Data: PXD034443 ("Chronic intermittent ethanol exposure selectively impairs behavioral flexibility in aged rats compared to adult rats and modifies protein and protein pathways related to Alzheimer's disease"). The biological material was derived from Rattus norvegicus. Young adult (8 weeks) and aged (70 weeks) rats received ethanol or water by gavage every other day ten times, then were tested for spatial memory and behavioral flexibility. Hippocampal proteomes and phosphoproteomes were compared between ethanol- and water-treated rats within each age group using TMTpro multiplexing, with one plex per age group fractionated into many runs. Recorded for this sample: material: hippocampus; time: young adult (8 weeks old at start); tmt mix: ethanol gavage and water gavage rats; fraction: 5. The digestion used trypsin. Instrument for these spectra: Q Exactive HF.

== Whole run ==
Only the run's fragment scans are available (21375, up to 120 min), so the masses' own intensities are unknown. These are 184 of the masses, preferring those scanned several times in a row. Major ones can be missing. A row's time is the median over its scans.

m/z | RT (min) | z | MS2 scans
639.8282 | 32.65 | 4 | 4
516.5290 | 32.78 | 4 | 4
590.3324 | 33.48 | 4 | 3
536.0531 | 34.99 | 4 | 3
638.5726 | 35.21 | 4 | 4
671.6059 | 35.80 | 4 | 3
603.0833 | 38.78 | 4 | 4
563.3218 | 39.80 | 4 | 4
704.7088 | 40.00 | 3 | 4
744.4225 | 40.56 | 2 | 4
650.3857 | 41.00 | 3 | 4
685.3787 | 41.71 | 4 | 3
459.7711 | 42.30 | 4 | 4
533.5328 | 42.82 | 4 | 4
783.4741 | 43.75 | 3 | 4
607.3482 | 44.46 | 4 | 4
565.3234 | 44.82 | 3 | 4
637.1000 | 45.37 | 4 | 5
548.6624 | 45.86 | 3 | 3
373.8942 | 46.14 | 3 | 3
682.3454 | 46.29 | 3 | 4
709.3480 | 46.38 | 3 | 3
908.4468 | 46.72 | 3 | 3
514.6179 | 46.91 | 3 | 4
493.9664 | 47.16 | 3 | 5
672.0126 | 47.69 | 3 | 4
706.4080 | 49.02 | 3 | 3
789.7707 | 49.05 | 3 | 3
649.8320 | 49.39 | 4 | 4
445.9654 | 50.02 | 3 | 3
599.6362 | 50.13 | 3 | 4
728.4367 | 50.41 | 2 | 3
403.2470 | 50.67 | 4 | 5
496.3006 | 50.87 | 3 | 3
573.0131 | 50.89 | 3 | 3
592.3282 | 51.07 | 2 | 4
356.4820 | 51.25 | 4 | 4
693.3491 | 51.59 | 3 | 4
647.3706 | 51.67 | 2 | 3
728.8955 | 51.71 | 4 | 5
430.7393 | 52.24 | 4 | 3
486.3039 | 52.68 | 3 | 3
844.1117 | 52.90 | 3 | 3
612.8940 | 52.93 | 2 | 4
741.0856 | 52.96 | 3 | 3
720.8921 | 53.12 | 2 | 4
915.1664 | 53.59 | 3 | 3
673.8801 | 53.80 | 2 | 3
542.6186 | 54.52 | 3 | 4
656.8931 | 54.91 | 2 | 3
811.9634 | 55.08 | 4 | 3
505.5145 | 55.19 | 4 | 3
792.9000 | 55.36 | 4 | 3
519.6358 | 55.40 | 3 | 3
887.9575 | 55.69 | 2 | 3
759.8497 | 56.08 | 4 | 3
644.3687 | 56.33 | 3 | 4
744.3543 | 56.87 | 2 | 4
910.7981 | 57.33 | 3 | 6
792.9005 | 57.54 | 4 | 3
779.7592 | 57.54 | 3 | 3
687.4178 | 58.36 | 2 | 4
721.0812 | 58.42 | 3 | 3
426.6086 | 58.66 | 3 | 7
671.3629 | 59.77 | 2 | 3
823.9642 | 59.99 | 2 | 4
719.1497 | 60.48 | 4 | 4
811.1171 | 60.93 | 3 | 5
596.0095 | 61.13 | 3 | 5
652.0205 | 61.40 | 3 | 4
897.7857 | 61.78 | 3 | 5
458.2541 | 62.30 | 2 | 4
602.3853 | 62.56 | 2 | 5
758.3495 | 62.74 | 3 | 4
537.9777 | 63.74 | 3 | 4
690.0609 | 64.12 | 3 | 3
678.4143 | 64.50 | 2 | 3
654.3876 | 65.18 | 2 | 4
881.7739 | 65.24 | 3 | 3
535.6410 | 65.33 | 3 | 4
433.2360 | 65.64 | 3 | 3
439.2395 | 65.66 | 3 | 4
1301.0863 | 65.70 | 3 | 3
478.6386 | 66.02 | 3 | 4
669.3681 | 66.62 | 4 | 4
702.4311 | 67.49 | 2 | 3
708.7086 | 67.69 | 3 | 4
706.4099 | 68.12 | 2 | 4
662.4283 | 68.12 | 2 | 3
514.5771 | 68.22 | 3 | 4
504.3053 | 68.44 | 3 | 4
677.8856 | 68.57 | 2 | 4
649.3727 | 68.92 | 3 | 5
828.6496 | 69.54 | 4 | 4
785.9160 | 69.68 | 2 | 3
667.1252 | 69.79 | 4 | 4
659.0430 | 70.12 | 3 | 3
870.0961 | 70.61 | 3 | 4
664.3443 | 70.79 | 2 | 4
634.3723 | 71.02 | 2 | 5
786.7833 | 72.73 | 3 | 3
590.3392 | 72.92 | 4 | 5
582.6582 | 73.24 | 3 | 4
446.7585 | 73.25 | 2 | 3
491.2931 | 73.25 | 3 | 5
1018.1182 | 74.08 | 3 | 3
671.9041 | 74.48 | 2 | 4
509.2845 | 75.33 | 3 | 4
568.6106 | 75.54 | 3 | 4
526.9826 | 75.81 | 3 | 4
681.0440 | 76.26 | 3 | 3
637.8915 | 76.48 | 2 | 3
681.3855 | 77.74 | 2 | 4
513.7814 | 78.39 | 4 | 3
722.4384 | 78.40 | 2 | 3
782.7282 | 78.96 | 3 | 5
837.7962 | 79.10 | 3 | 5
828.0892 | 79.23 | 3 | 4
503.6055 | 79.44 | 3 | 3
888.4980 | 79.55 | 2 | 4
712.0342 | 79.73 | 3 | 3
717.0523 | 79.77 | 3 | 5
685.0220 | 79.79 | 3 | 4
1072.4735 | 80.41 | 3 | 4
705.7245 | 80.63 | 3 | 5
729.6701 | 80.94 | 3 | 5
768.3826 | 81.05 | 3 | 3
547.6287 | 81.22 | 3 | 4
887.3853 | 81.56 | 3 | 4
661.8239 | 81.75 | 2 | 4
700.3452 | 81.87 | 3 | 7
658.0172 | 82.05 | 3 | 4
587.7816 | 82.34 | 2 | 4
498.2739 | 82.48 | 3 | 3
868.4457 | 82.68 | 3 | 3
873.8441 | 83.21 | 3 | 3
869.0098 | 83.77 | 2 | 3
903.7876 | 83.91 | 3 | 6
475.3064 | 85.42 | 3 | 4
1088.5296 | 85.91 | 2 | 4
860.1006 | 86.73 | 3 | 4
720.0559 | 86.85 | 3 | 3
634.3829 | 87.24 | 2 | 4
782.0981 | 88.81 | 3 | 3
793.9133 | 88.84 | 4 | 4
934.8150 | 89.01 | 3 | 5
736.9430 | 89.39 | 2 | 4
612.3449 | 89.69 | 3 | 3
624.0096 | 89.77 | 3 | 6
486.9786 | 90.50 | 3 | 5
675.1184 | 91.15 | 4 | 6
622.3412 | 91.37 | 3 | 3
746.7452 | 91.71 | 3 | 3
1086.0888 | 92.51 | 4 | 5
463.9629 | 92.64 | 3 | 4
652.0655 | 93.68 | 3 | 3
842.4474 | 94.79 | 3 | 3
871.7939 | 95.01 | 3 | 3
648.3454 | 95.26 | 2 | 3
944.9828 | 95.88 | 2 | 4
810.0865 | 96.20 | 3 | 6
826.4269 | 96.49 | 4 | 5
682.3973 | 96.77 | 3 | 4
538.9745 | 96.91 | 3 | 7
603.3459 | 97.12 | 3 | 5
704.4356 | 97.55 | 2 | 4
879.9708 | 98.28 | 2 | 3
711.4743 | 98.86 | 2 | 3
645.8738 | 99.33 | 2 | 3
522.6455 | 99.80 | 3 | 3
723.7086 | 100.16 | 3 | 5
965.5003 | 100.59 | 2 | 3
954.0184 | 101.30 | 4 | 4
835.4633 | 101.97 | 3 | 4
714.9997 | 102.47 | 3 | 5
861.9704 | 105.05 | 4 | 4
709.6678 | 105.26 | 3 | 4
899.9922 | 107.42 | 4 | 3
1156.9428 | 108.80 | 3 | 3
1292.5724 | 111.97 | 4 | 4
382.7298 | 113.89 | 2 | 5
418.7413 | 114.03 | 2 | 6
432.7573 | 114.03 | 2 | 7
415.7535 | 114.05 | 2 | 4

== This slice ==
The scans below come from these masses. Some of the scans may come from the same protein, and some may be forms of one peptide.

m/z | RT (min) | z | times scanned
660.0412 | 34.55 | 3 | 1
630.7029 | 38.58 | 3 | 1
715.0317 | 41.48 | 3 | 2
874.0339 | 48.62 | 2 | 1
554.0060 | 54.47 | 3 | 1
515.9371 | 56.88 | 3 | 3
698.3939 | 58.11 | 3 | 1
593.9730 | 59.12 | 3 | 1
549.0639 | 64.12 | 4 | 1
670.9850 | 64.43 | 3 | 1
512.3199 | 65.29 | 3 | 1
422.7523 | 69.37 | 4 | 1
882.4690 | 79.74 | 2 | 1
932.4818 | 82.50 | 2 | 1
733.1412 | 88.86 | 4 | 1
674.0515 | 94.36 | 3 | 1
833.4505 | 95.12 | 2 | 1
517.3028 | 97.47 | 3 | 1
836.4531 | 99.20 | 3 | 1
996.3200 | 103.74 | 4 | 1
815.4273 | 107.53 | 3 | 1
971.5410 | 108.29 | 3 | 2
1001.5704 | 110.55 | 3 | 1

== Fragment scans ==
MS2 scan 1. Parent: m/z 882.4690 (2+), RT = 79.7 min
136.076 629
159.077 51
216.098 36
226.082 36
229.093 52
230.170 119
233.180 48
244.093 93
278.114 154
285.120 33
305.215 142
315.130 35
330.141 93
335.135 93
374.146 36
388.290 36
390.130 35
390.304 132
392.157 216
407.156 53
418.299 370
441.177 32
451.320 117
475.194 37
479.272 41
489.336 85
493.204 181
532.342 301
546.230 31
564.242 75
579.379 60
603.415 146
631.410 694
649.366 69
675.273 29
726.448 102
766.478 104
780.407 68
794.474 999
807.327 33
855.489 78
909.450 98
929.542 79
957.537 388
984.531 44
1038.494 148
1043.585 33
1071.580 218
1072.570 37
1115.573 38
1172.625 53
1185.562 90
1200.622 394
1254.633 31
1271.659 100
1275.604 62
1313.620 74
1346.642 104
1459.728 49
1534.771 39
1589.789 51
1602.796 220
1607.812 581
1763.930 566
Sequence: [TMTpro]-LAC[Carbamidomethyl]MEEFQK[TMTpro]
Chance of being right: 99%
Fragment assignments: 1763.930 [precursor], 418.299 [b1], 1038.494 [b6], 305.215 [intact tag], 390.304 [a1], 451.320 [y1], 1346.642 [y8], 726.448 [y3], 909.450 [b5], 1185.562 [b7], 489.336 [b2], 855.489 [y4], 1313.620 [b8], 649.366 [b3], 780.407 [b4], 1275.604 [y7], 579.379 [y2], 984.531 [y5], 1115.573 [y6]

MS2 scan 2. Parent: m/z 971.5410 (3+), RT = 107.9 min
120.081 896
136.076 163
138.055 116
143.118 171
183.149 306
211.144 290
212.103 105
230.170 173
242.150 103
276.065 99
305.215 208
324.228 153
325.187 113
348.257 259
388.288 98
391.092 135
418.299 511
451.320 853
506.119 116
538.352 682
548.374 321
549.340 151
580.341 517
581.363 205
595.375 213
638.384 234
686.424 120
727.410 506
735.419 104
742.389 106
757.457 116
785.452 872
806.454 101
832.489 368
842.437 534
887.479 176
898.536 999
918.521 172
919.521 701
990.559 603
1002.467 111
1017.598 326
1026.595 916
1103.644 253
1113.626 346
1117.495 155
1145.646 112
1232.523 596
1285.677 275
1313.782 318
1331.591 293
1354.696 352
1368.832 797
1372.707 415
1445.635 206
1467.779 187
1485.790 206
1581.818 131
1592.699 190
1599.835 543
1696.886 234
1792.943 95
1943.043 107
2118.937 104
Sequence: [TMTpro]-LYGFLQSGDSLNPLLASFFSK[TMTpro]
Chance of being right: 99%
Fragment assignments: 898.536 [b5], 1026.595 [b6], 120.081 [F immonium], 785.452 [b4], 451.320 [y1], 919.521 [y5], 538.352 [y2], 990.559 [y6], 1599.835 [b12], 418.299 [b1], 1372.707 [b10], 832.489 [y4], 1354.696 [b10-H2O], 1113.626 [b7], 1313.782 [y9], 183.149 [internal-PL-CO], 211.144 [internal-PL], 1285.677 [b9], 1103.644 [y7], 1696.886 [b13], 638.384 [b3], 305.215 [intact tag], 1485.790 [b11], 581.363 [b2], 1467.779 [b11-H2O], 136.076 [Y immonium], 324.228 [internal-PLL], 1581.818 [b12-H2O], 757.457 [a4], 325.187 [internal-LNP], 212.103 [internal-NP], 242.150 [internal-LQ], 1792.943 [b14-NH3]

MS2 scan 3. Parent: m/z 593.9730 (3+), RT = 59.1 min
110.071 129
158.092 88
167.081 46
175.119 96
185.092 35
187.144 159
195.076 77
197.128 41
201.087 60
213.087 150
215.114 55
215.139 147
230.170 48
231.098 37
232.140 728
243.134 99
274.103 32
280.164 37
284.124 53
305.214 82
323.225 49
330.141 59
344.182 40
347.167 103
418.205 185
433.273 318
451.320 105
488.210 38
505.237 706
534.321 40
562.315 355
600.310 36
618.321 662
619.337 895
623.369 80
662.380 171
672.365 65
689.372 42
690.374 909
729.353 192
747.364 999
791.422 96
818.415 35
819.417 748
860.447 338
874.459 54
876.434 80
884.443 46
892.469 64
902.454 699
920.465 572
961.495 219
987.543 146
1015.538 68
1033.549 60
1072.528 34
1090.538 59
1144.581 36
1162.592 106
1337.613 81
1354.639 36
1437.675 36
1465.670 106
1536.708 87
Sequence: [TMTpro]-QEGAETLELSADGR
Chance of being right: 99%
Fragment assignments: 747.364 [y7], 690.374 [b4], 619.337 [b3], 819.417 [b5], 232.140 [y2], 505.237 [y5], 902.454 [b6-H2O], 618.321 [y6], 920.465 [b6], 562.315 [b2], 860.447 [y8], 433.273 [b1], 961.495 [y9], 729.353 [y7-H2O], 418.205 [y4], 662.380 [a4], 187.144 [internal-TL-CO], 213.087 [internal-ET-H2O], 215.139 [internal-TL], 1162.592 [b8], 347.167 [y3], 243.134 [internal-LE], 175.119 [y1], 791.422 [a5], 158.092 [y1-NH3], 305.214 [intact tag], 1015.538 [b7-H2O], 672.365 [b4-H2O], 892.469 [a6], 1033.549 [b7], 201.087 [internal-AE], 1090.538 [y10], 330.141 [y3-NH3], 215.114 [y2-NH3], 197.128 [internal-TL-H2O], 534.321 [a2], 344.182 [internal-ETL], 488.210 [y5-NH3], 231.098 [internal-ET], 1144.581 [b8-H2O], 600.310 [y6-H2O], 1072.528 [y10-H2O], 274.103 [internal-SAD]

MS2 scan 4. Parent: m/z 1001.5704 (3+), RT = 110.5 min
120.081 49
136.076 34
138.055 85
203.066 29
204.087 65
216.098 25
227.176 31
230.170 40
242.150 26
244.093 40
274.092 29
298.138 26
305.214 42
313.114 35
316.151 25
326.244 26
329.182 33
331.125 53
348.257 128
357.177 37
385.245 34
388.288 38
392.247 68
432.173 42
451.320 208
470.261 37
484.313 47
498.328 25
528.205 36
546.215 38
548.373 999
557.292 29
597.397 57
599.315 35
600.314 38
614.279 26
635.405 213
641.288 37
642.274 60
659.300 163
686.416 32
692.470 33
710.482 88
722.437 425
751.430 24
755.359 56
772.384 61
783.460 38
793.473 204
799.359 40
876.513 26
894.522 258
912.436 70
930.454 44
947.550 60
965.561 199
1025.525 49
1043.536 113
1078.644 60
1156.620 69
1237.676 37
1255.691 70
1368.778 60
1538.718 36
Sequence: SDQTNILSALLVLLQDSLLATASSPK[TMTpro]
Chance of being right: 99%
Fragment assignments: 548.373 [y2], 722.437 [y4], 894.522 [y6], 635.405 [y3], 451.320 [y1], 793.473 [y5], 965.561 [y7], 659.300 [b6], 1043.536 [b10], 912.436 [b9-H2O], 1255.691 [b12], 1156.620 [b11], 772.384 [b7], 642.274 [b6-NH3], 947.550 [y7-H2O], 1078.644 [y8], 1368.778 [b13], 755.359 [b7-NH3], 331.125 [b3], 1025.525 [b10-H2O], 930.454 [b9], 432.173 [b4], 305.214 [intact tag], 244.093 [internal-DQ], 546.215 [b5], 470.261 [internal-LLQD], 357.177 [internal-LQD], 641.288 [b6-H2O], 1237.676 [b12-H2O], 528.205 [b5-H2O], 313.114 [b3-H2O], 385.245 [internal-ILSA], 329.182 [internal-TNI], 227.176 [internal-IL], 203.066 [b2], 298.138 [internal-DSL-H2O], 242.150 [internal-LQ], 326.244 [internal-LLV], 876.513 [y6-H2O], 316.151 [internal-DSL], 216.098 [internal-TN]

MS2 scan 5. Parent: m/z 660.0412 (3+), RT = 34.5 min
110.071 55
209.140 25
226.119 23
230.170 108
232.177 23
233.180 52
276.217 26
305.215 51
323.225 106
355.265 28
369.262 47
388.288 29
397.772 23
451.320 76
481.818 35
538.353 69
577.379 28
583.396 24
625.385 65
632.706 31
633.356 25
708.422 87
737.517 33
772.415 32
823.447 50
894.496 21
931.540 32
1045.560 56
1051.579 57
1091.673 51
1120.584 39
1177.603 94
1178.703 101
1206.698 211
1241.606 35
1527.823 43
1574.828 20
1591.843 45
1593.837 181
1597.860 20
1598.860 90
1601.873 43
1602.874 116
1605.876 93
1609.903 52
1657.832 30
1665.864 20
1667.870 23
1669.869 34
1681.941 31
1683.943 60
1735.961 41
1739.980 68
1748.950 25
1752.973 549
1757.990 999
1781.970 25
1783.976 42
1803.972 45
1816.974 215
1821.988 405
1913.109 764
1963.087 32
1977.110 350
Sequence: [TMTpro]-K[TMTpro]GPAEDM[Oxidation]SSK[TMTpro]
Chance of being right: 90%
Fragment assignments: 1206.698 [b6], 1178.703 [a6], 1177.603 [y9-CH4SO], 708.422 [y4-CH4SO], 451.320 [y1], 538.353 [y2], 625.385 [y3], 1091.673 [b5], 305.215 [intact tag], 823.447 [y5-CH4SO], 369.262 [b1++], 1120.584 [y8-CH4SO], 1241.606 [y9], 481.818 [b4++], 737.517 [b1], 772.415 [y4], 397.772 [b2++]

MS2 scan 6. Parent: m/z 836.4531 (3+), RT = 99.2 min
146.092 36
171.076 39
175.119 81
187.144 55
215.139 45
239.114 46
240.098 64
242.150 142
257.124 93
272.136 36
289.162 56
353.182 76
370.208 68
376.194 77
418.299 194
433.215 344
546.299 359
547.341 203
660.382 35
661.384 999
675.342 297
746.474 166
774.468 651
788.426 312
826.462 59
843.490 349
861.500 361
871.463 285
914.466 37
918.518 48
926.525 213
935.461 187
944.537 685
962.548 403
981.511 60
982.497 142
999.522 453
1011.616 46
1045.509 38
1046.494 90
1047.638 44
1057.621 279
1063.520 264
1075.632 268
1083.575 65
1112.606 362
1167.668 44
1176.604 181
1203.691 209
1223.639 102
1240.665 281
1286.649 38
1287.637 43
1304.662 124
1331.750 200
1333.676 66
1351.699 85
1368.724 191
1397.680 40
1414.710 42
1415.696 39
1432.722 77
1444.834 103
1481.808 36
Sequence: [TMTpro]-IENISTLQQLQM[Oxidation]LELGSNR
Chance of being right: 99%
Fragment assignments: 661.384 [b3], 944.537 [b6-H2O], 774.468 [b4], 999.522 [y9-CH4SO], 962.548 [b6], 1112.606 [y10-CH4SO], 861.500 [b5], 546.299 [y5], 843.490 [b5-H2O], 433.215 [y4], 788.426 [y7], 675.342 [y6], 871.463 [y8-CH4SO], 1240.665 [y11-CH4SO], 1057.621 [b7-H2O], 1075.632 [b7], 1063.520 [y9], 1203.691 [b8], 547.341 [b2], 1331.750 [b9], 418.299 [b1], 1368.724 [y12-CH4SO], 935.461 [y8], 1176.604 [y10], 746.474 [a4], 242.150 [internal-LQ], 1304.662 [y11], 1444.834 [b10], 257.124 [internal-QQ], 1046.494 [y9-NH3], 175.119 [y1], 376.194 [y3], 1432.722 [y12], 370.208 [internal-LQQ], 289.162 [y2], 187.144 [internal-TL-CO], 215.139 [internal-TL], 1047.638 [a7], 1287.637 [y11-NH3], 1414.710 [y12-H2O], 1415.696 [y12-NH3], 1045.509 [y9-H2O], 1286.649 [y11-H2O], 1481.808 [y13-CH4SO], 272.136 [y2-NH3]

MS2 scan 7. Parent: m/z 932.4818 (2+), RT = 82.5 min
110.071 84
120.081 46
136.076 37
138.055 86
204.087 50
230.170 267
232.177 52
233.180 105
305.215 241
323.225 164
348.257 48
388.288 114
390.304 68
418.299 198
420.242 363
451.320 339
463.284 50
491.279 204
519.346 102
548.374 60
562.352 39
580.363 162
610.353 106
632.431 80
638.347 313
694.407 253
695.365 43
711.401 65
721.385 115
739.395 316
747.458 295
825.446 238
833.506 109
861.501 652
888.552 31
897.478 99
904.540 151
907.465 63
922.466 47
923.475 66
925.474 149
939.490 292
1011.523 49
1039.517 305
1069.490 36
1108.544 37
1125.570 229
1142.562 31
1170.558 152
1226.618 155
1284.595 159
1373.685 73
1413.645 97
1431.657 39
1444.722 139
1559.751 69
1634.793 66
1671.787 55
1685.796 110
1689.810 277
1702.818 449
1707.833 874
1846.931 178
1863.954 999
Sequence: [TMTpro]-DAFTWNMNEK[TMTpro]
Chance of being right: 99%
Fragment assignments: 1863.954 [precursor], 420.242 [b1], 451.320 [y1], 739.395 [b4], 638.347 [b3], 1039.517 [b6], 939.490 [y5], 694.407 [y3], 305.215 [intact tag], 825.446 [y4], 1125.570 [y6], 491.279 [b2], 580.363 [y2], 1284.595 [b8], 1226.618 [y7], 1170.558 [b7], 925.474 [b5], 1444.722 [y9], 721.385 [b4-H2O], 610.353 [a3], 897.478 [a5], 1413.645 [b9], 1373.685 [y8], 923.475 [precursor-H2O++], 711.401 [a4], 907.465 [b5-H2O], 463.284 [a2], 1011.523 [a6], 922.466 [y5-NH3], 120.081 [F immonium], 562.352 [y2-H2O], 1108.544 [y6-NH3], 1142.562 [a7]

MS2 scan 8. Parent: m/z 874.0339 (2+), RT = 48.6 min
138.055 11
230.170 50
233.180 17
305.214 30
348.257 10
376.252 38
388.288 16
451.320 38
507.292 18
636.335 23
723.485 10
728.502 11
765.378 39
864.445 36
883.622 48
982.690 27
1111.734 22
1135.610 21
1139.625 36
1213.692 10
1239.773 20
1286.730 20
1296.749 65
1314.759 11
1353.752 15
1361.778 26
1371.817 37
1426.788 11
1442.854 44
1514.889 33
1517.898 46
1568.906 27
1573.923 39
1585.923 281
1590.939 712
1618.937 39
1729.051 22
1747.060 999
Sequence: [TMTpro]-AMDIEK[TMTpro]K[TMTpro]
Chance of being right: 85%
Fragment assignments: 1747.060 [precursor], 1296.749 [b6], 883.622 [y2], 451.320 [y1], 376.252 [b1], 1371.817 [y6], 864.445 [b5], 305.214 [intact tag], 507.292 [b2], 348.257 [a1]

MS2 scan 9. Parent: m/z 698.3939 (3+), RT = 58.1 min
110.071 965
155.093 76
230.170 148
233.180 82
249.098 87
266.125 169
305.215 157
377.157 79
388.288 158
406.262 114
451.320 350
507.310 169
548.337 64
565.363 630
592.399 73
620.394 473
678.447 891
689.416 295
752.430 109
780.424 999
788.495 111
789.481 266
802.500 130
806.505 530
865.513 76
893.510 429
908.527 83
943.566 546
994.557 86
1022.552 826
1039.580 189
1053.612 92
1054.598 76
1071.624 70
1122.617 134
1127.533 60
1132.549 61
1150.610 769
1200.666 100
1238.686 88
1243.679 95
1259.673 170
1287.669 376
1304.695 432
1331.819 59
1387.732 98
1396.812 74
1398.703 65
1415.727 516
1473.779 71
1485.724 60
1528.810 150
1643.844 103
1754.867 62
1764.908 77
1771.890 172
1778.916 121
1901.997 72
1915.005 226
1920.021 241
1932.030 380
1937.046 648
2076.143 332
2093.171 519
Sequence: [TMTpro]-TTLC[Carbamidomethyl]IEQHQLNK[TMTpro]
Chance of being right: 99%
Fragment assignments: 780.424 [b4], 110.071 [H immonium], 678.447 [y3], 1022.552 [b6], 1150.610 [b7], 565.363 [y2], 943.566 [y5], 806.505 [y4], 2093.171 [precursor], 1415.727 [b9], 620.394 [b3], 893.510 [b5], 1287.669 [b8], 451.320 [y1], 789.481 [y4-NH3], 1259.673 [a8], 266.125 [internal-QH], 507.310 [b2], 305.215 [intact tag], 1528.810 [b10], 1122.617 [a7], 406.262 [b1], 788.495 [y4-H2O], 752.430 [a4], 1200.666 [y7], 1387.732 [a9], 994.557 [a6], 865.513 [a5], 1054.598 [y6-NH3], 592.399 [a3], 1473.779 [y9], 1071.624 [y6], 1398.703 [b9-NH3], 548.337 [y2-NH3]

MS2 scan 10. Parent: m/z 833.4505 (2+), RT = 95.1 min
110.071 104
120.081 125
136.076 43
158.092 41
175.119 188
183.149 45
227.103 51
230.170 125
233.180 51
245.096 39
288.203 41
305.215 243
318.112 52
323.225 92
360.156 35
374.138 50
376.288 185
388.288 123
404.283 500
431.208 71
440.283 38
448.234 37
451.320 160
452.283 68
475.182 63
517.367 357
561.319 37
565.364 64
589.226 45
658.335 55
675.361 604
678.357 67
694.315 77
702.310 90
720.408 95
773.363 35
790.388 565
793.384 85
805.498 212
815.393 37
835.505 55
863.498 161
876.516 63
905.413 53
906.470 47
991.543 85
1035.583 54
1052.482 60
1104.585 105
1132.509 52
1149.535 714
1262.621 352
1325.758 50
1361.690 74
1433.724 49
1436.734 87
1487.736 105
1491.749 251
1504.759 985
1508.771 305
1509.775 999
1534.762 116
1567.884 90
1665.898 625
Sequence: [TMTpro]-VLPFDDNIC[Carbamidomethyl]LR
Chance of being right: 99%
Fragment assignments: 1149.535 [y9], 1665.898 [precursor], 675.361 [y5], 790.388 [y6], 404.283 [b1], 517.367 [b2], 1262.621 [y10], 305.215 [intact tag], 175.119 [y1], 376.288 [a1], 120.081 [F immonium], 702.310 [internal-PFDDNI], 991.543 [b6], 431.208 [y3-NH3], 475.182 [internal-PFDD], 876.516 [b5], 1052.482 [y8], 658.335 [y5-NH3], 905.413 [y7], 1132.509 [y9-NH3], 589.226 [internal-PFDDN], 288.203 [y2], 158.092 [y1-NH3], 448.234 [y3], 561.319 [y4], 360.156 [internal-PFD], 773.363 [y6-NH3]

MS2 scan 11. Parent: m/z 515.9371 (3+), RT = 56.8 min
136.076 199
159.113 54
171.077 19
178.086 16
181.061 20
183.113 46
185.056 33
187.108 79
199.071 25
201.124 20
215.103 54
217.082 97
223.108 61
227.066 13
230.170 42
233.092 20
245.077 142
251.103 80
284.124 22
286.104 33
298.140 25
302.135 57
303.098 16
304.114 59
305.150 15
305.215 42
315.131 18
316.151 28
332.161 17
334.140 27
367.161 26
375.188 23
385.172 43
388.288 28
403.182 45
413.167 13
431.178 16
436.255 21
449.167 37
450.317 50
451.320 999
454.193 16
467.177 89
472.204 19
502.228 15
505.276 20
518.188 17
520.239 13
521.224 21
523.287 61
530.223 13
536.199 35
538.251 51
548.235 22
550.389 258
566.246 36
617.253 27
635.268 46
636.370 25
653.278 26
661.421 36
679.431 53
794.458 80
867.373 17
Sequence: YSTDVSVDEVK[TMTpro]
Chance of being right: 99%
Fragment assignments: 451.320 [y1], 550.389 [y2], 136.076 [Y immonium], 245.077 [internal-DE], 217.082 [internal-TD], 467.177 [b4], 251.103 [b2], 794.458 [y4], 187.108 [internal-VS], 223.108 [a2], 304.114 [internal-STD], 302.135 [internal-DVS], 159.113 [internal-VS-CO], 215.103 [internal-DV], 679.431 [y3], 538.251 [a5], 635.268 [b6-H2O], 403.182 [internal-STDV], 305.215 [intact tag], 449.167 [b4-H2O], 661.421 [y3-H2O], 566.246 [b5], 286.104 [internal-STD-H2O], 316.151 [internal-TDV], 334.140 [b3-H2O], 653.278 [b6], 199.071 [internal-TD-H2O], 298.140 [internal-TDV-H2O], 548.235 [b5-H2O], 284.124 [internal-DVS-H2O], 233.092 [b2-H2O], 867.373 [b8], 431.178 [internal-SVDE], 227.066 [internal-DE-H2O]

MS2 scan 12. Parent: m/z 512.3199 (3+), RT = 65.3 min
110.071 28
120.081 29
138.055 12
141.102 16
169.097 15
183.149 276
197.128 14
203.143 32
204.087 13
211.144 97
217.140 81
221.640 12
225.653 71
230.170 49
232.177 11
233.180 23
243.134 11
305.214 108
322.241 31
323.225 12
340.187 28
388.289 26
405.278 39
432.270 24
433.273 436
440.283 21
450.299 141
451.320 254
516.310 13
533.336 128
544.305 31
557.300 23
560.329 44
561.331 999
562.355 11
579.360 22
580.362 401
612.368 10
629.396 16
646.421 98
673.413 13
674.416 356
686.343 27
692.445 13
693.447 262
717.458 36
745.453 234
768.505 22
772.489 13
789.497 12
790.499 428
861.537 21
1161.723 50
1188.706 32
Sequence: [TMTpro]-QQLAPLEK[TMTpro]
Chance of being right: 99%
Fragment assignments: 561.331 [b2], 433.273 [b1], 790.499 [y4], 580.362 [y2], 674.416 [b3], 183.149 [internal-PL-CO], 693.447 [y3], 451.320 [y1], 745.453 [b4], 533.336 [a2], 305.214 [intact tag], 646.421 [a3], 211.144 [internal-PL], 405.278 [a1], 717.458 [a4], 544.305 [b2-NH3], 340.187 [internal-PLE], 861.537 [y5], 141.102 [internal-AP-CO], 169.097 [internal-AP], 772.489 [y4-H2O], 562.355 [y2-H2O], 243.134 [internal-LE]

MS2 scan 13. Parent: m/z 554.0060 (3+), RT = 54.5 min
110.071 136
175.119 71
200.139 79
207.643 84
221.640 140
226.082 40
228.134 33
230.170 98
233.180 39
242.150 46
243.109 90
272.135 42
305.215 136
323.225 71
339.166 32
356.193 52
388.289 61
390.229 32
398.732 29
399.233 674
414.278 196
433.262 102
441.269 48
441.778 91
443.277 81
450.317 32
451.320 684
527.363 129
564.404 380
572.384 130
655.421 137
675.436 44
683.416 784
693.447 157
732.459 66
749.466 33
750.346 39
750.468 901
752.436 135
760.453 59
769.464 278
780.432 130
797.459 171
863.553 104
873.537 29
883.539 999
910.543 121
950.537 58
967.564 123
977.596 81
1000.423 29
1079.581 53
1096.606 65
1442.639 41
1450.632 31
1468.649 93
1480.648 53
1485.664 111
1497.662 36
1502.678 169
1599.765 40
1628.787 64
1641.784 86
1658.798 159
Sequence: [TMTpro]-HIQNIGEIK[TMTpro]
Chance of being right: 99%
Fragment assignments: 750.468 [y4], 683.416 [b3], 451.320 [y1], 399.233 [b4++], 564.404 [y2], 769.464 [a4], 414.278 [a1], 797.459 [b4], 693.447 [y3], 221.640 [b1++], 655.421 [a3], 110.071 [H immonium], 305.215 [intact tag], 780.432 [b4-NH3], 527.363 [a2], 967.564 [b6], 910.543 [b5], 863.553 [y5], 243.109 [internal-QN], 977.596 [y6], 200.139 [internal-NI-CO], 732.459 [y4-H2O], 1096.606 [b7], 950.537 [b6-NH3], 1079.581 [b7-NH3], 356.193 [internal-IQN], 242.150 [internal-IQ], 675.436 [y3-H2O], 228.134 [internal-NI], 390.229 [b4-H2O++]

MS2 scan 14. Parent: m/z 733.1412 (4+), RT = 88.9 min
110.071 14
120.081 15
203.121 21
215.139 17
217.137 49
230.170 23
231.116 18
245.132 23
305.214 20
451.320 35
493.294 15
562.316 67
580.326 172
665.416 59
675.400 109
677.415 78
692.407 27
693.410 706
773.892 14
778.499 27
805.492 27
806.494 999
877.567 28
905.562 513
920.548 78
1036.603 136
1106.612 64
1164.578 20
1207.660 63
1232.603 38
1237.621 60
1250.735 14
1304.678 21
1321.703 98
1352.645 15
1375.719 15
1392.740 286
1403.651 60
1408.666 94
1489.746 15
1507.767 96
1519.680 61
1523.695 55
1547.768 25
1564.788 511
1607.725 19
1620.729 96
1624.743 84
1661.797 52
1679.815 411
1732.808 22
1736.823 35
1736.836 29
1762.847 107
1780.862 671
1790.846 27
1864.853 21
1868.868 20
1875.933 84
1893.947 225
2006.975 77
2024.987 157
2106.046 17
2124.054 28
Sequence: [TMTpro]-STSILVMLTDGDANTGESRPEK[TMTpro]
Chance of being right: 99%
Fragment assignments: 806.494 [b5], 693.410 [b4], 1780.862 [y14], 905.562 [b6], 1564.788 [y12], 1679.815 [y13], 1392.740 [y10], 1893.947 [y15], 580.326 [b3], 2024.987 [y16], 1036.603 [b7], 675.400 [b4-H2O], 1762.847 [y14-H2O], 1321.703 [y9], 1507.767 [y11], 1875.933 [y15-H2O], 920.548 [y5], 677.415 [y3], 2006.975 [y16-H2O], 562.316 [b3-H2O], 1106.612 [y7], 1207.660 [y8], 665.416 [a4], 1661.797 [y13-H2O], 217.137 [internal-ML-CO], 451.320 [y1], 2124.054 [y17], 877.567 [a6], 778.499 [a5], 1547.768 [y12-NH3], 245.132 [internal-ML], 203.121 [internal-VM-CO], 1304.678 [y9-NH3], 305.214 [intact tag], 231.116 [internal-VM], 215.139 [internal-LT], 2106.046 [y17-H2O], 493.294 [b2], 1375.719 [y10-NH3], 1489.746 [y11-H2O], 1250.735 [b9], 773.892 [y12-H2O++]

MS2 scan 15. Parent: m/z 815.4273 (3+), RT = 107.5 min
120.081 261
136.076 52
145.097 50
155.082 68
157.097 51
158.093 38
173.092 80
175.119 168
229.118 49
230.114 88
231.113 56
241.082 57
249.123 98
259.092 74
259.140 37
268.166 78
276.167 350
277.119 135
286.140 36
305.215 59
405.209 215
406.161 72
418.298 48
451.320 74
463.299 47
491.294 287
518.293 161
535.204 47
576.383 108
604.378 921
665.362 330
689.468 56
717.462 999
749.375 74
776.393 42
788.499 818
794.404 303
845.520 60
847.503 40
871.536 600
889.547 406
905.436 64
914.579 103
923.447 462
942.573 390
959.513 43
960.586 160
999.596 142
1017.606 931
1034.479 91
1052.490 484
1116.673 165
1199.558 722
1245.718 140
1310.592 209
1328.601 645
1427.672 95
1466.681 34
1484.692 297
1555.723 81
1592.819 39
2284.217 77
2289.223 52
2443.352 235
Sequence: [TMTpro]-WLLATAGVEFEEEFLETR
Chance of being right: 99%
Fragment assignments: 717.462 [b3], 1017.606 [b7], 604.378 [b2], 788.499 [b4], 1199.558 [y9], 1328.601 [y10], 871.536 [b5-H2O], 1052.490 [y8], 923.447 [y7], 889.547 [b5], 942.573 [b6-H2O], 276.167 [y2], 665.362 [y5], 794.404 [y6], 1484.692 [y12], 491.294 [b1], 120.081 [F immonium], 405.209 [y3], 1310.592 [y10-H2O], 175.119 [y1], 1116.673 [b8], 518.293 [y4], 960.586 [b6], 999.596 [b7-H2O], 1245.718 [b9], 277.119 [internal-EF], 576.383 [a2], 249.123 [internal-EF-CO], 1427.672 [y11], 1034.479 [y8-H2O], 230.114 [internal-TAG], 1555.723 [y13], 173.092 [internal-AT], 259.092 [internal-EE], 406.161 [internal-EFE], 155.082 [internal-AT-H2O], 905.436 [y7-H2O], 305.215 [intact tag], 241.082 [internal-EE-H2O], 689.468 [a3], 157.097 [internal-GV], 145.097 [internal-AT-CO], 229.118 [internal-VE], 463.299 [a1], 535.204 [internal-EFEE], 776.393 [y6-H2O], 158.093 [y1-NH3], 259.140 [y2-NH3], 286.140 [internal-GVE], 1466.681 [y12-H2O]

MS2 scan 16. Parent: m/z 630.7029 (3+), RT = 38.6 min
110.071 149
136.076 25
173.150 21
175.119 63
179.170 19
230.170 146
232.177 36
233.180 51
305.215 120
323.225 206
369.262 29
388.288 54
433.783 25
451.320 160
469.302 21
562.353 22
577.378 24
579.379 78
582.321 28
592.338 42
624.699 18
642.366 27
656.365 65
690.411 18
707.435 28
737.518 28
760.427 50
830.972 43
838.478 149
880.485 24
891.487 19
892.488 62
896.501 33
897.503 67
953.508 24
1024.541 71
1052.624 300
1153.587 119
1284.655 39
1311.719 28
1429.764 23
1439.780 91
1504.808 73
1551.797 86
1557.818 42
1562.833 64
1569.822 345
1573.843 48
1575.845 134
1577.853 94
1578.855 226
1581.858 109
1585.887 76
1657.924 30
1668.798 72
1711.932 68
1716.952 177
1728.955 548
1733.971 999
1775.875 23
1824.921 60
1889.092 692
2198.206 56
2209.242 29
Sequence: [TMTpro]-K[TMTpro]EADMQQK[TMTpro]
Chance of being right: 99%
Fragment assignments: 1052.624 [b4], 451.320 [y1], 838.478 [y4], 305.215 [intact tag], 1153.587 [y7], 1439.780 [b7], 579.379 [y2], 1024.541 [y6], 656.365 [b6++], 592.338 [b5++], 369.262 [b1++], 707.435 [y3], 1311.719 [b6], 737.518 [b1], 433.783 [b2++], 953.508 [y5], 562.353 [y2-NH3], 469.302 [b3++], 624.699 [precursor-H2O+++], 690.411 [y3-NH3]

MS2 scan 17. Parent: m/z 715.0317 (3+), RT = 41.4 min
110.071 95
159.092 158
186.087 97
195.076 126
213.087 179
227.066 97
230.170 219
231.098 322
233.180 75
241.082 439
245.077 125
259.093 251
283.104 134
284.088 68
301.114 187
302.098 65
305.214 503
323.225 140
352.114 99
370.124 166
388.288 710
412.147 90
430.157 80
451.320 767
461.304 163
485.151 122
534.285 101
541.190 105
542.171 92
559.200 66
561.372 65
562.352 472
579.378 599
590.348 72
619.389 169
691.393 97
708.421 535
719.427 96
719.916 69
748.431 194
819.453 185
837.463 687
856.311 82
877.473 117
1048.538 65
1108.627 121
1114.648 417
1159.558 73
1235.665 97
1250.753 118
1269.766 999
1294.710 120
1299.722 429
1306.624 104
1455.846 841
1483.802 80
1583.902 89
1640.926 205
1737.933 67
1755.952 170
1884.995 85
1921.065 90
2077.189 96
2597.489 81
Sequence: EEEDGQWK[TMTpro]EEQK[TMTpro]
Chance of being right: 99%
Fragment assignments: 1269.766 [y5], 1455.846 [y6], 451.320 [y1], 837.463 [y4], 579.378 [y2], 708.421 [y3], 305.214 [intact tag], 562.352 [y2-NH3], 241.082 [b2-H2O], 231.098 [a2], 259.093 [b2], 1640.926 [y8], 748.431 [internal-WK[TMTpro]E], 301.114 [internal-DGQ], 819.453 [y4-H2O], 1755.952 [y9], 619.389 [internal-WK[TMTpro]], 370.124 [b3-H2O], 159.092 [W immonium], 245.077 [internal-ED], 485.151 [b4-H2O], 877.473 [internal-WK[TMTpro]EE], 1306.624 [b8], 691.393 [y3-NH3], 186.087 [internal-GQ], 227.066 [internal-ED-H2O], 719.427 [y6-H2O++], 542.171 [b5-H2O], 1583.902 [y7], 1884.995 [y10], 856.311 [b7-H2O], 430.157 [internal-EDGQ], 719.916 [y6-NH3++], 284.088 [internal-EDG-H2O], 1737.933 [y9-H2O], 561.372 [y2-H2O], 302.098 [internal-EDG]

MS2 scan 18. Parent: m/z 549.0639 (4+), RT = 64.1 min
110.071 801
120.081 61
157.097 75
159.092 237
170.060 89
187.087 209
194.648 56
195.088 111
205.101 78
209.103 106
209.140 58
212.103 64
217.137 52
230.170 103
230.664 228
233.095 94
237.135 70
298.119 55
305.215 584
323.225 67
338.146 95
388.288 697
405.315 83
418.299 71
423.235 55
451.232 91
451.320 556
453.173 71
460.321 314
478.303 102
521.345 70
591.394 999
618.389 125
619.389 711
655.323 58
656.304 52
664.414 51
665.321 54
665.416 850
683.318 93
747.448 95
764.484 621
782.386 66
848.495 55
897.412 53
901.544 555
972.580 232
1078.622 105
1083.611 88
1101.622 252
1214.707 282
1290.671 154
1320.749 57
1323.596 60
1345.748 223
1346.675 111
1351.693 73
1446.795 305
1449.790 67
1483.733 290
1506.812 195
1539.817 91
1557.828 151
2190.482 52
Sequence: K[TMTpro]WQTMIEAHVDVK[TMTpro]
Chance of being right: 60%
Other possibilities: [TMTpro]-KWQTMIEAHVDVK[TMTpro] (confidence 35%)
Fragment assignments (top candidate): 591.394 [a2], 665.416 [y3], 110.071 [H immonium], 619.389 [b2], 764.484 [y4], 305.215 [intact tag], 451.320 [y1], 901.544 [y5], 1446.795 [y10], 1214.707 [y8], 1101.622 [y7], 159.092 [W immonium], 972.580 [y6], 1345.748 [y9], 1557.828 [y11-NH3], 209.103 [internal-AH], 338.146 [internal-EAH], 747.448 [b3], 233.095 [internal-TM], 451.232 [internal-IEAH], 1083.611 [y7-H2O], 405.315 [a1], 205.101 [internal-TM-CO], 237.135 [internal-HV], 209.140 [internal-HV-CO], 848.495 [b4]

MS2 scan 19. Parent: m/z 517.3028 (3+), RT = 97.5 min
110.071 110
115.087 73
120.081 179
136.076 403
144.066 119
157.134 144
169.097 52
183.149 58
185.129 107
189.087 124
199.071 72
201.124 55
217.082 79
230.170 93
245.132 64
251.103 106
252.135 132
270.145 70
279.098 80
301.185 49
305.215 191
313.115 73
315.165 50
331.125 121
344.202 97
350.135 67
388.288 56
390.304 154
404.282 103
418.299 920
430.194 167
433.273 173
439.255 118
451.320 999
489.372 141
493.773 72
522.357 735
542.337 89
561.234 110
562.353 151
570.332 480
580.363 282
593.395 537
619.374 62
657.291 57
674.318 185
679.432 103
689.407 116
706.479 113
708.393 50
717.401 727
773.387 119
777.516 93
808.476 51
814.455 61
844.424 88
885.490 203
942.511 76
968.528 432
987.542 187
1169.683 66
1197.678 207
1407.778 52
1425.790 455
Sequence: DTNVMLVALAAK[TMTpro]
Chance of being right: 99%
Fragment assignments: 451.320 [y1], 522.357 [y2], 593.395 [y3], 305.215 [intact tag], 674.318 [b6], 430.194 [b4], 189.087 [a2], 331.125 [b3], 773.387 [b7], 706.479 [y4], 561.234 [b5], 344.202 [internal-VML], 777.516 [y5], 844.424 [b8], 217.082 [b2], 313.115 [b3-H2O], 199.071 [b2-H2O], 657.291 [b6-NH3], 315.165 [internal-TNV]

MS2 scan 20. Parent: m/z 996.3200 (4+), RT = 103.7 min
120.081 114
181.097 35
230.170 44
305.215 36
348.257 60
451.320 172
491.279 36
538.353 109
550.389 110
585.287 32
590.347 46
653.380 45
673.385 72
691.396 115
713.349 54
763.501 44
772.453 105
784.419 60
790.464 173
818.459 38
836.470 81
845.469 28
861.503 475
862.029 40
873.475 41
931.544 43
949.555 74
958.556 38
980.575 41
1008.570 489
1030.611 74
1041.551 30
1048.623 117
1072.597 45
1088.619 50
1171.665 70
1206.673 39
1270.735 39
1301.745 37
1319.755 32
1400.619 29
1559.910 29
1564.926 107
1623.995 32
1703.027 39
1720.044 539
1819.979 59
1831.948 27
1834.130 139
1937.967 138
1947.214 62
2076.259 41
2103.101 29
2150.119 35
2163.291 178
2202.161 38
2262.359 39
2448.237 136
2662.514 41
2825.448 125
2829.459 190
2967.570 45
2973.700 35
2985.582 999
Sequence: [TMTpro]-ADVTVAFPTLGTDQVSELIPGK[TMTpro]EELNVVK[TMTpro]
Chance of being right: 99%
Fragment assignments: 1008.570 [b7], 861.503 [b6], 2163.291 [y14], 790.464 [b5], 451.320 [y1], 1834.130 [y11], 691.396 [b4], 120.081 [F immonium], 550.389 [y2], 772.453 [b5-H2O], 673.385 [b4-H2O], 1947.214 [y12], 348.257 [a1], 1819.979 [b15], 590.347 [b3], 763.501 [y4], 980.575 [a7], 2076.259 [y13], 1703.027 [y10-H2O], 1206.673 [b9], 2262.359 [y15], 958.556 [internal-PGK[TMTpro]EEL], 1301.745 [b10-H2O], 491.279 [b2], 305.215 [intact tag], 1623.995 [y9], 1319.755 [b10], 585.287 [internal-PTLGTD], 845.469 [internal-PGK[TMTpro]EE]

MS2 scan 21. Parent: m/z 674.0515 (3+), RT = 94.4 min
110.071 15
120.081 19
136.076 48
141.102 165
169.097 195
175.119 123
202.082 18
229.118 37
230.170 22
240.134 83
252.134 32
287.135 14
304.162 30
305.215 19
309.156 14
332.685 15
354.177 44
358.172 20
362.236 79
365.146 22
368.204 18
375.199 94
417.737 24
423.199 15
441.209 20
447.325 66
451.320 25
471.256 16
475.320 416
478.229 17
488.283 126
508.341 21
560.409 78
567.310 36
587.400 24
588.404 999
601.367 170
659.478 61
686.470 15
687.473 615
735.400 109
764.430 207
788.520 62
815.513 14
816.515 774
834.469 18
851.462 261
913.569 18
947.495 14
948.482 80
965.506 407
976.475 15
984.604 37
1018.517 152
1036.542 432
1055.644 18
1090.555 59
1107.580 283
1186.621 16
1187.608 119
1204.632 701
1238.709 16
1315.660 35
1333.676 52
Sequence: [TMTpro]-GLLVEPAANSYLLAER
Chance of being right: 99%
Fragment assignments: 588.404 [b3], 816.515 [b5], 1204.632 [y11], 687.473 [b4], 1036.542 [y9], 475.320 [b2], 965.506 [y8], 1107.580 [y10], 851.462 [y7], 764.430 [y6], 169.097 [internal-PA], 601.367 [y5], 141.102 [internal-PA-CO], 488.283 [y4], 175.119 [y1], 1187.608 [y11-NH3], 375.199 [y3], 240.134 [internal-PAA], 948.482 [y8-NH3], 362.236 [b1], 560.409 [a3], 447.325 [a2], 788.520 [a5], 659.478 [a4], 1090.555 [y10-NH3], 1333.676 [y12], 136.076 [Y immonium], 354.177 [internal-PAAN], 229.118 [internal-VE], 984.604 [b7], 1315.660 [y12-H2O], 304.162 [y2], 365.146 [internal-NSY], 441.209 [internal-PAANS], 358.172 [y3-NH3], 305.215 [intact tag], 202.082 [internal-NS], 1055.644 [b8], 913.569 [b6], 478.229 [internal-NSYL], 471.256 [y4-NH3], 1186.621 [y11-H2O], 1238.709 [b10-H2O], 287.135 [y2-NH3], 947.495 [y8-H2O]

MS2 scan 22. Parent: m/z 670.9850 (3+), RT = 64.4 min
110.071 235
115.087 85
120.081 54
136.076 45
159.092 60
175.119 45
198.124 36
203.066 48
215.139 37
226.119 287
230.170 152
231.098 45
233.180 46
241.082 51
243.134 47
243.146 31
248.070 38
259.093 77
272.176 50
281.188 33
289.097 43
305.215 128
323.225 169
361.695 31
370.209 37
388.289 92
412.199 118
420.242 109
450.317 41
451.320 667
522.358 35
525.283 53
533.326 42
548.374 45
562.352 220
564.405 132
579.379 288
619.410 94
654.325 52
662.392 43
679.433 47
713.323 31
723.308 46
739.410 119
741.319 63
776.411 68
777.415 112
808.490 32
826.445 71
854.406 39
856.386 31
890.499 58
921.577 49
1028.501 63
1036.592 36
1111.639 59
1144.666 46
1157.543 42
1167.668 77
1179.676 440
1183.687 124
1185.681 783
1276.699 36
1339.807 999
Sequence: EEAPQWLESDSC[Carbamidomethyl]QK[TMTpro]
Chance of being right: 99%
Fragment assignments: 451.320 [y1], 579.379 [y2], 562.352 [y2-NH3], 305.215 [intact tag], 739.410 [y3], 412.199 [internal-PQW], 259.093 [b2], 826.445 [y4], 741.319 [b6], 1028.501 [y6], 159.092 [W immonium], 525.283 [internal-PQWL], 654.325 [internal-PQWLE], 241.082 [b2-H2O], 723.308 [b6-H2O], 231.098 [a2], 1157.543 [y7], 854.406 [b7], 370.209 [y3++], 713.323 [a6], 361.695 [y3-NH3++]

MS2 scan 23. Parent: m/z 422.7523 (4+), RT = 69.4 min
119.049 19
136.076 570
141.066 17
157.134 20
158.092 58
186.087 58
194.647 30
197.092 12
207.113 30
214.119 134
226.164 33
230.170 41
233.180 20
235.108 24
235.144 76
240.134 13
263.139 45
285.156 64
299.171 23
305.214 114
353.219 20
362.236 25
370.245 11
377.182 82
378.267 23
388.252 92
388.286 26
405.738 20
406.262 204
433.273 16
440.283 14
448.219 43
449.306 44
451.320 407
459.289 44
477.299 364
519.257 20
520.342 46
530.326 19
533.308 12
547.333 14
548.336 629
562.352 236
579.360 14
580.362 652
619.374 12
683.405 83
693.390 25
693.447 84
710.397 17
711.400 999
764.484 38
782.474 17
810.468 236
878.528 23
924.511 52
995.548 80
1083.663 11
Sequence: [TMTpro]-TAAYVNAIEK[TMTpro]
Chance of being right: 99%
Fragment assignments: 711.400 [b4], 580.362 [y2], 548.336 [b3], 136.076 [Y immonium], 451.320 [y1], 477.299 [b2], 562.352 [y2-H2O], 810.468 [b5], 406.262 [b1], 214.119 [internal-VN], 305.214 [intact tag], 693.447 [y3], 683.405 [a4], 377.182 [internal-YVN], 995.548 [b7], 235.144 [internal-YV-CO], 285.156 [internal-VNA], 158.092 [internal-NA-CO], 186.087 [internal-NA], 924.511 [b6], 520.342 [a3], 263.139 [internal-YV], 459.289 [b2-H2O], 449.306 [a2], 448.219 [internal-AYVN], 764.484 [y4], 226.164 [y1++], 207.113 [internal-AY-CO], 693.390 [b4-H2O], 235.108 [internal-AY], 878.528 [y5], 378.267 [a1], 299.171 [internal-NAI], 530.326 [b3-H2O], 782.474 [a5]

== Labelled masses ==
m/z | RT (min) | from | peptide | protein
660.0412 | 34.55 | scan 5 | [TMTpro]-K[TMTpro]GPAEDM[Oxidation]SSK[TMTpro] | Ckap5
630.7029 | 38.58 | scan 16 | [TMTpro]-K[TMTpro]EADMQQK[TMTpro] | Dync1i1
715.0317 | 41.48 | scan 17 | EEEDGQWK[TMTpro]EEQK[TMTpro] | Sec13
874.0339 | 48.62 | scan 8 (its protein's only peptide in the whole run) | [TMTpro]-AMDIEK[TMTpro]K[TMTpro] | Slc7a13 (rests on one peptide)
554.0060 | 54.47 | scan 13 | [TMTpro]-HIQNIGEIK[TMTpro] | Dennd5a
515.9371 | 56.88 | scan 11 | YSTDVSVDEVK[TMTpro] | Glud1
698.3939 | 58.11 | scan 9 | [TMTpro]-TTLC[Carbamidomethyl]IEQHQLNK[TMTpro] | Mcu
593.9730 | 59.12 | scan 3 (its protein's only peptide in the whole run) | [TMTpro]-QEGAETLELSADGR | Slc17a7 (rests on one peptide)
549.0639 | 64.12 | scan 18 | K[TMTpro]WQTMIEAHVDVK[TMTpro] (site uncertain) | Rps3a
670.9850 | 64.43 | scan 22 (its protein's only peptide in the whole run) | EEAPQWLESDSC[Carbamidomethyl]QK[TMTpro] | Wdfy1 (rests on one peptide)
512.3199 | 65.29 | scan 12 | [TMTpro]-QQLAPLEK[TMTpro] | Mcu
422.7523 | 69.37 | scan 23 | [TMTpro]-TAAYVNAIEK[TMTpro] | Glud1
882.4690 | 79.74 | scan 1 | [TMTpro]-LAC[Carbamidomethyl]MEEFQK[TMTpro] | Ckap5
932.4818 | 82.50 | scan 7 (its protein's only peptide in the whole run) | [TMTpro]-DAFTWNMNEK[TMTpro] | Smarcb1 (rests on one peptide)
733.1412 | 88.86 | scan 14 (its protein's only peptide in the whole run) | [TMTpro]-STSILVMLTDGDANTGESRPEK[TMTpro] | Itih3 (rests on one peptide)
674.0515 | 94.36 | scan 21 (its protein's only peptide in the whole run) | [TMTpro]-GLLVEPAANSYLLAER | Tgm2 (rests on one peptide)
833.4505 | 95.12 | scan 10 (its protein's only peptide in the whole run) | [TMTpro]-VLPFDDNIC[Carbamidomethyl]LR | Celsr2 (rests on one peptide)
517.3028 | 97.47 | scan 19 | DTNVMLVALAAK[TMTpro] | Ckap5
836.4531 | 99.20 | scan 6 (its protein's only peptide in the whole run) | [TMTpro]-IENISTLQQLQM[Oxidation]LELGSNR | Ppp1r7 (rests on one peptide)
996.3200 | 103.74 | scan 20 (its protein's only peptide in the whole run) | [TMTpro]-ADVTVAFPTLGTDQVSELIPGK[TMTpro]EELNVVK[TMTpro] | Eif2d (rests on one peptide)
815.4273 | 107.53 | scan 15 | [TMTpro]-WLLATAGVEFEEEFLETR | Gsta4
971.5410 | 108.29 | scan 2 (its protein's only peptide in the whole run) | [TMTpro]-LYGFLQSGDSLNPLLASFFSK[TMTpro] | Ppp6r1 (rests on one peptide)
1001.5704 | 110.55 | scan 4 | SDQTNILSALLVLLQDSLLATASSPK[TMTpro] | Ckap5

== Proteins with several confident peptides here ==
- Scans 1, 4, 5 and 19: 4 peptides of Cytoskeleton-associated protein 5 (Ckap5, A0A8I6ALB1). These scans cover residues 331-342, 617-625, 1454-1463 and 1687-1712 of its 2040 residues.
- Scans 9 and 12: 2 peptides of Calcium uniporter protein (Mcu, A6K3V1). These scans cover residues 187-198 and 211-218 of its 350 residues.
- Scans 11 and 23: 2 peptides of Glutamate dehydrogenase 1, mitochondrial (Glud1, P10860). These scans cover residues 152-162 and 536-545 of its 558 residues.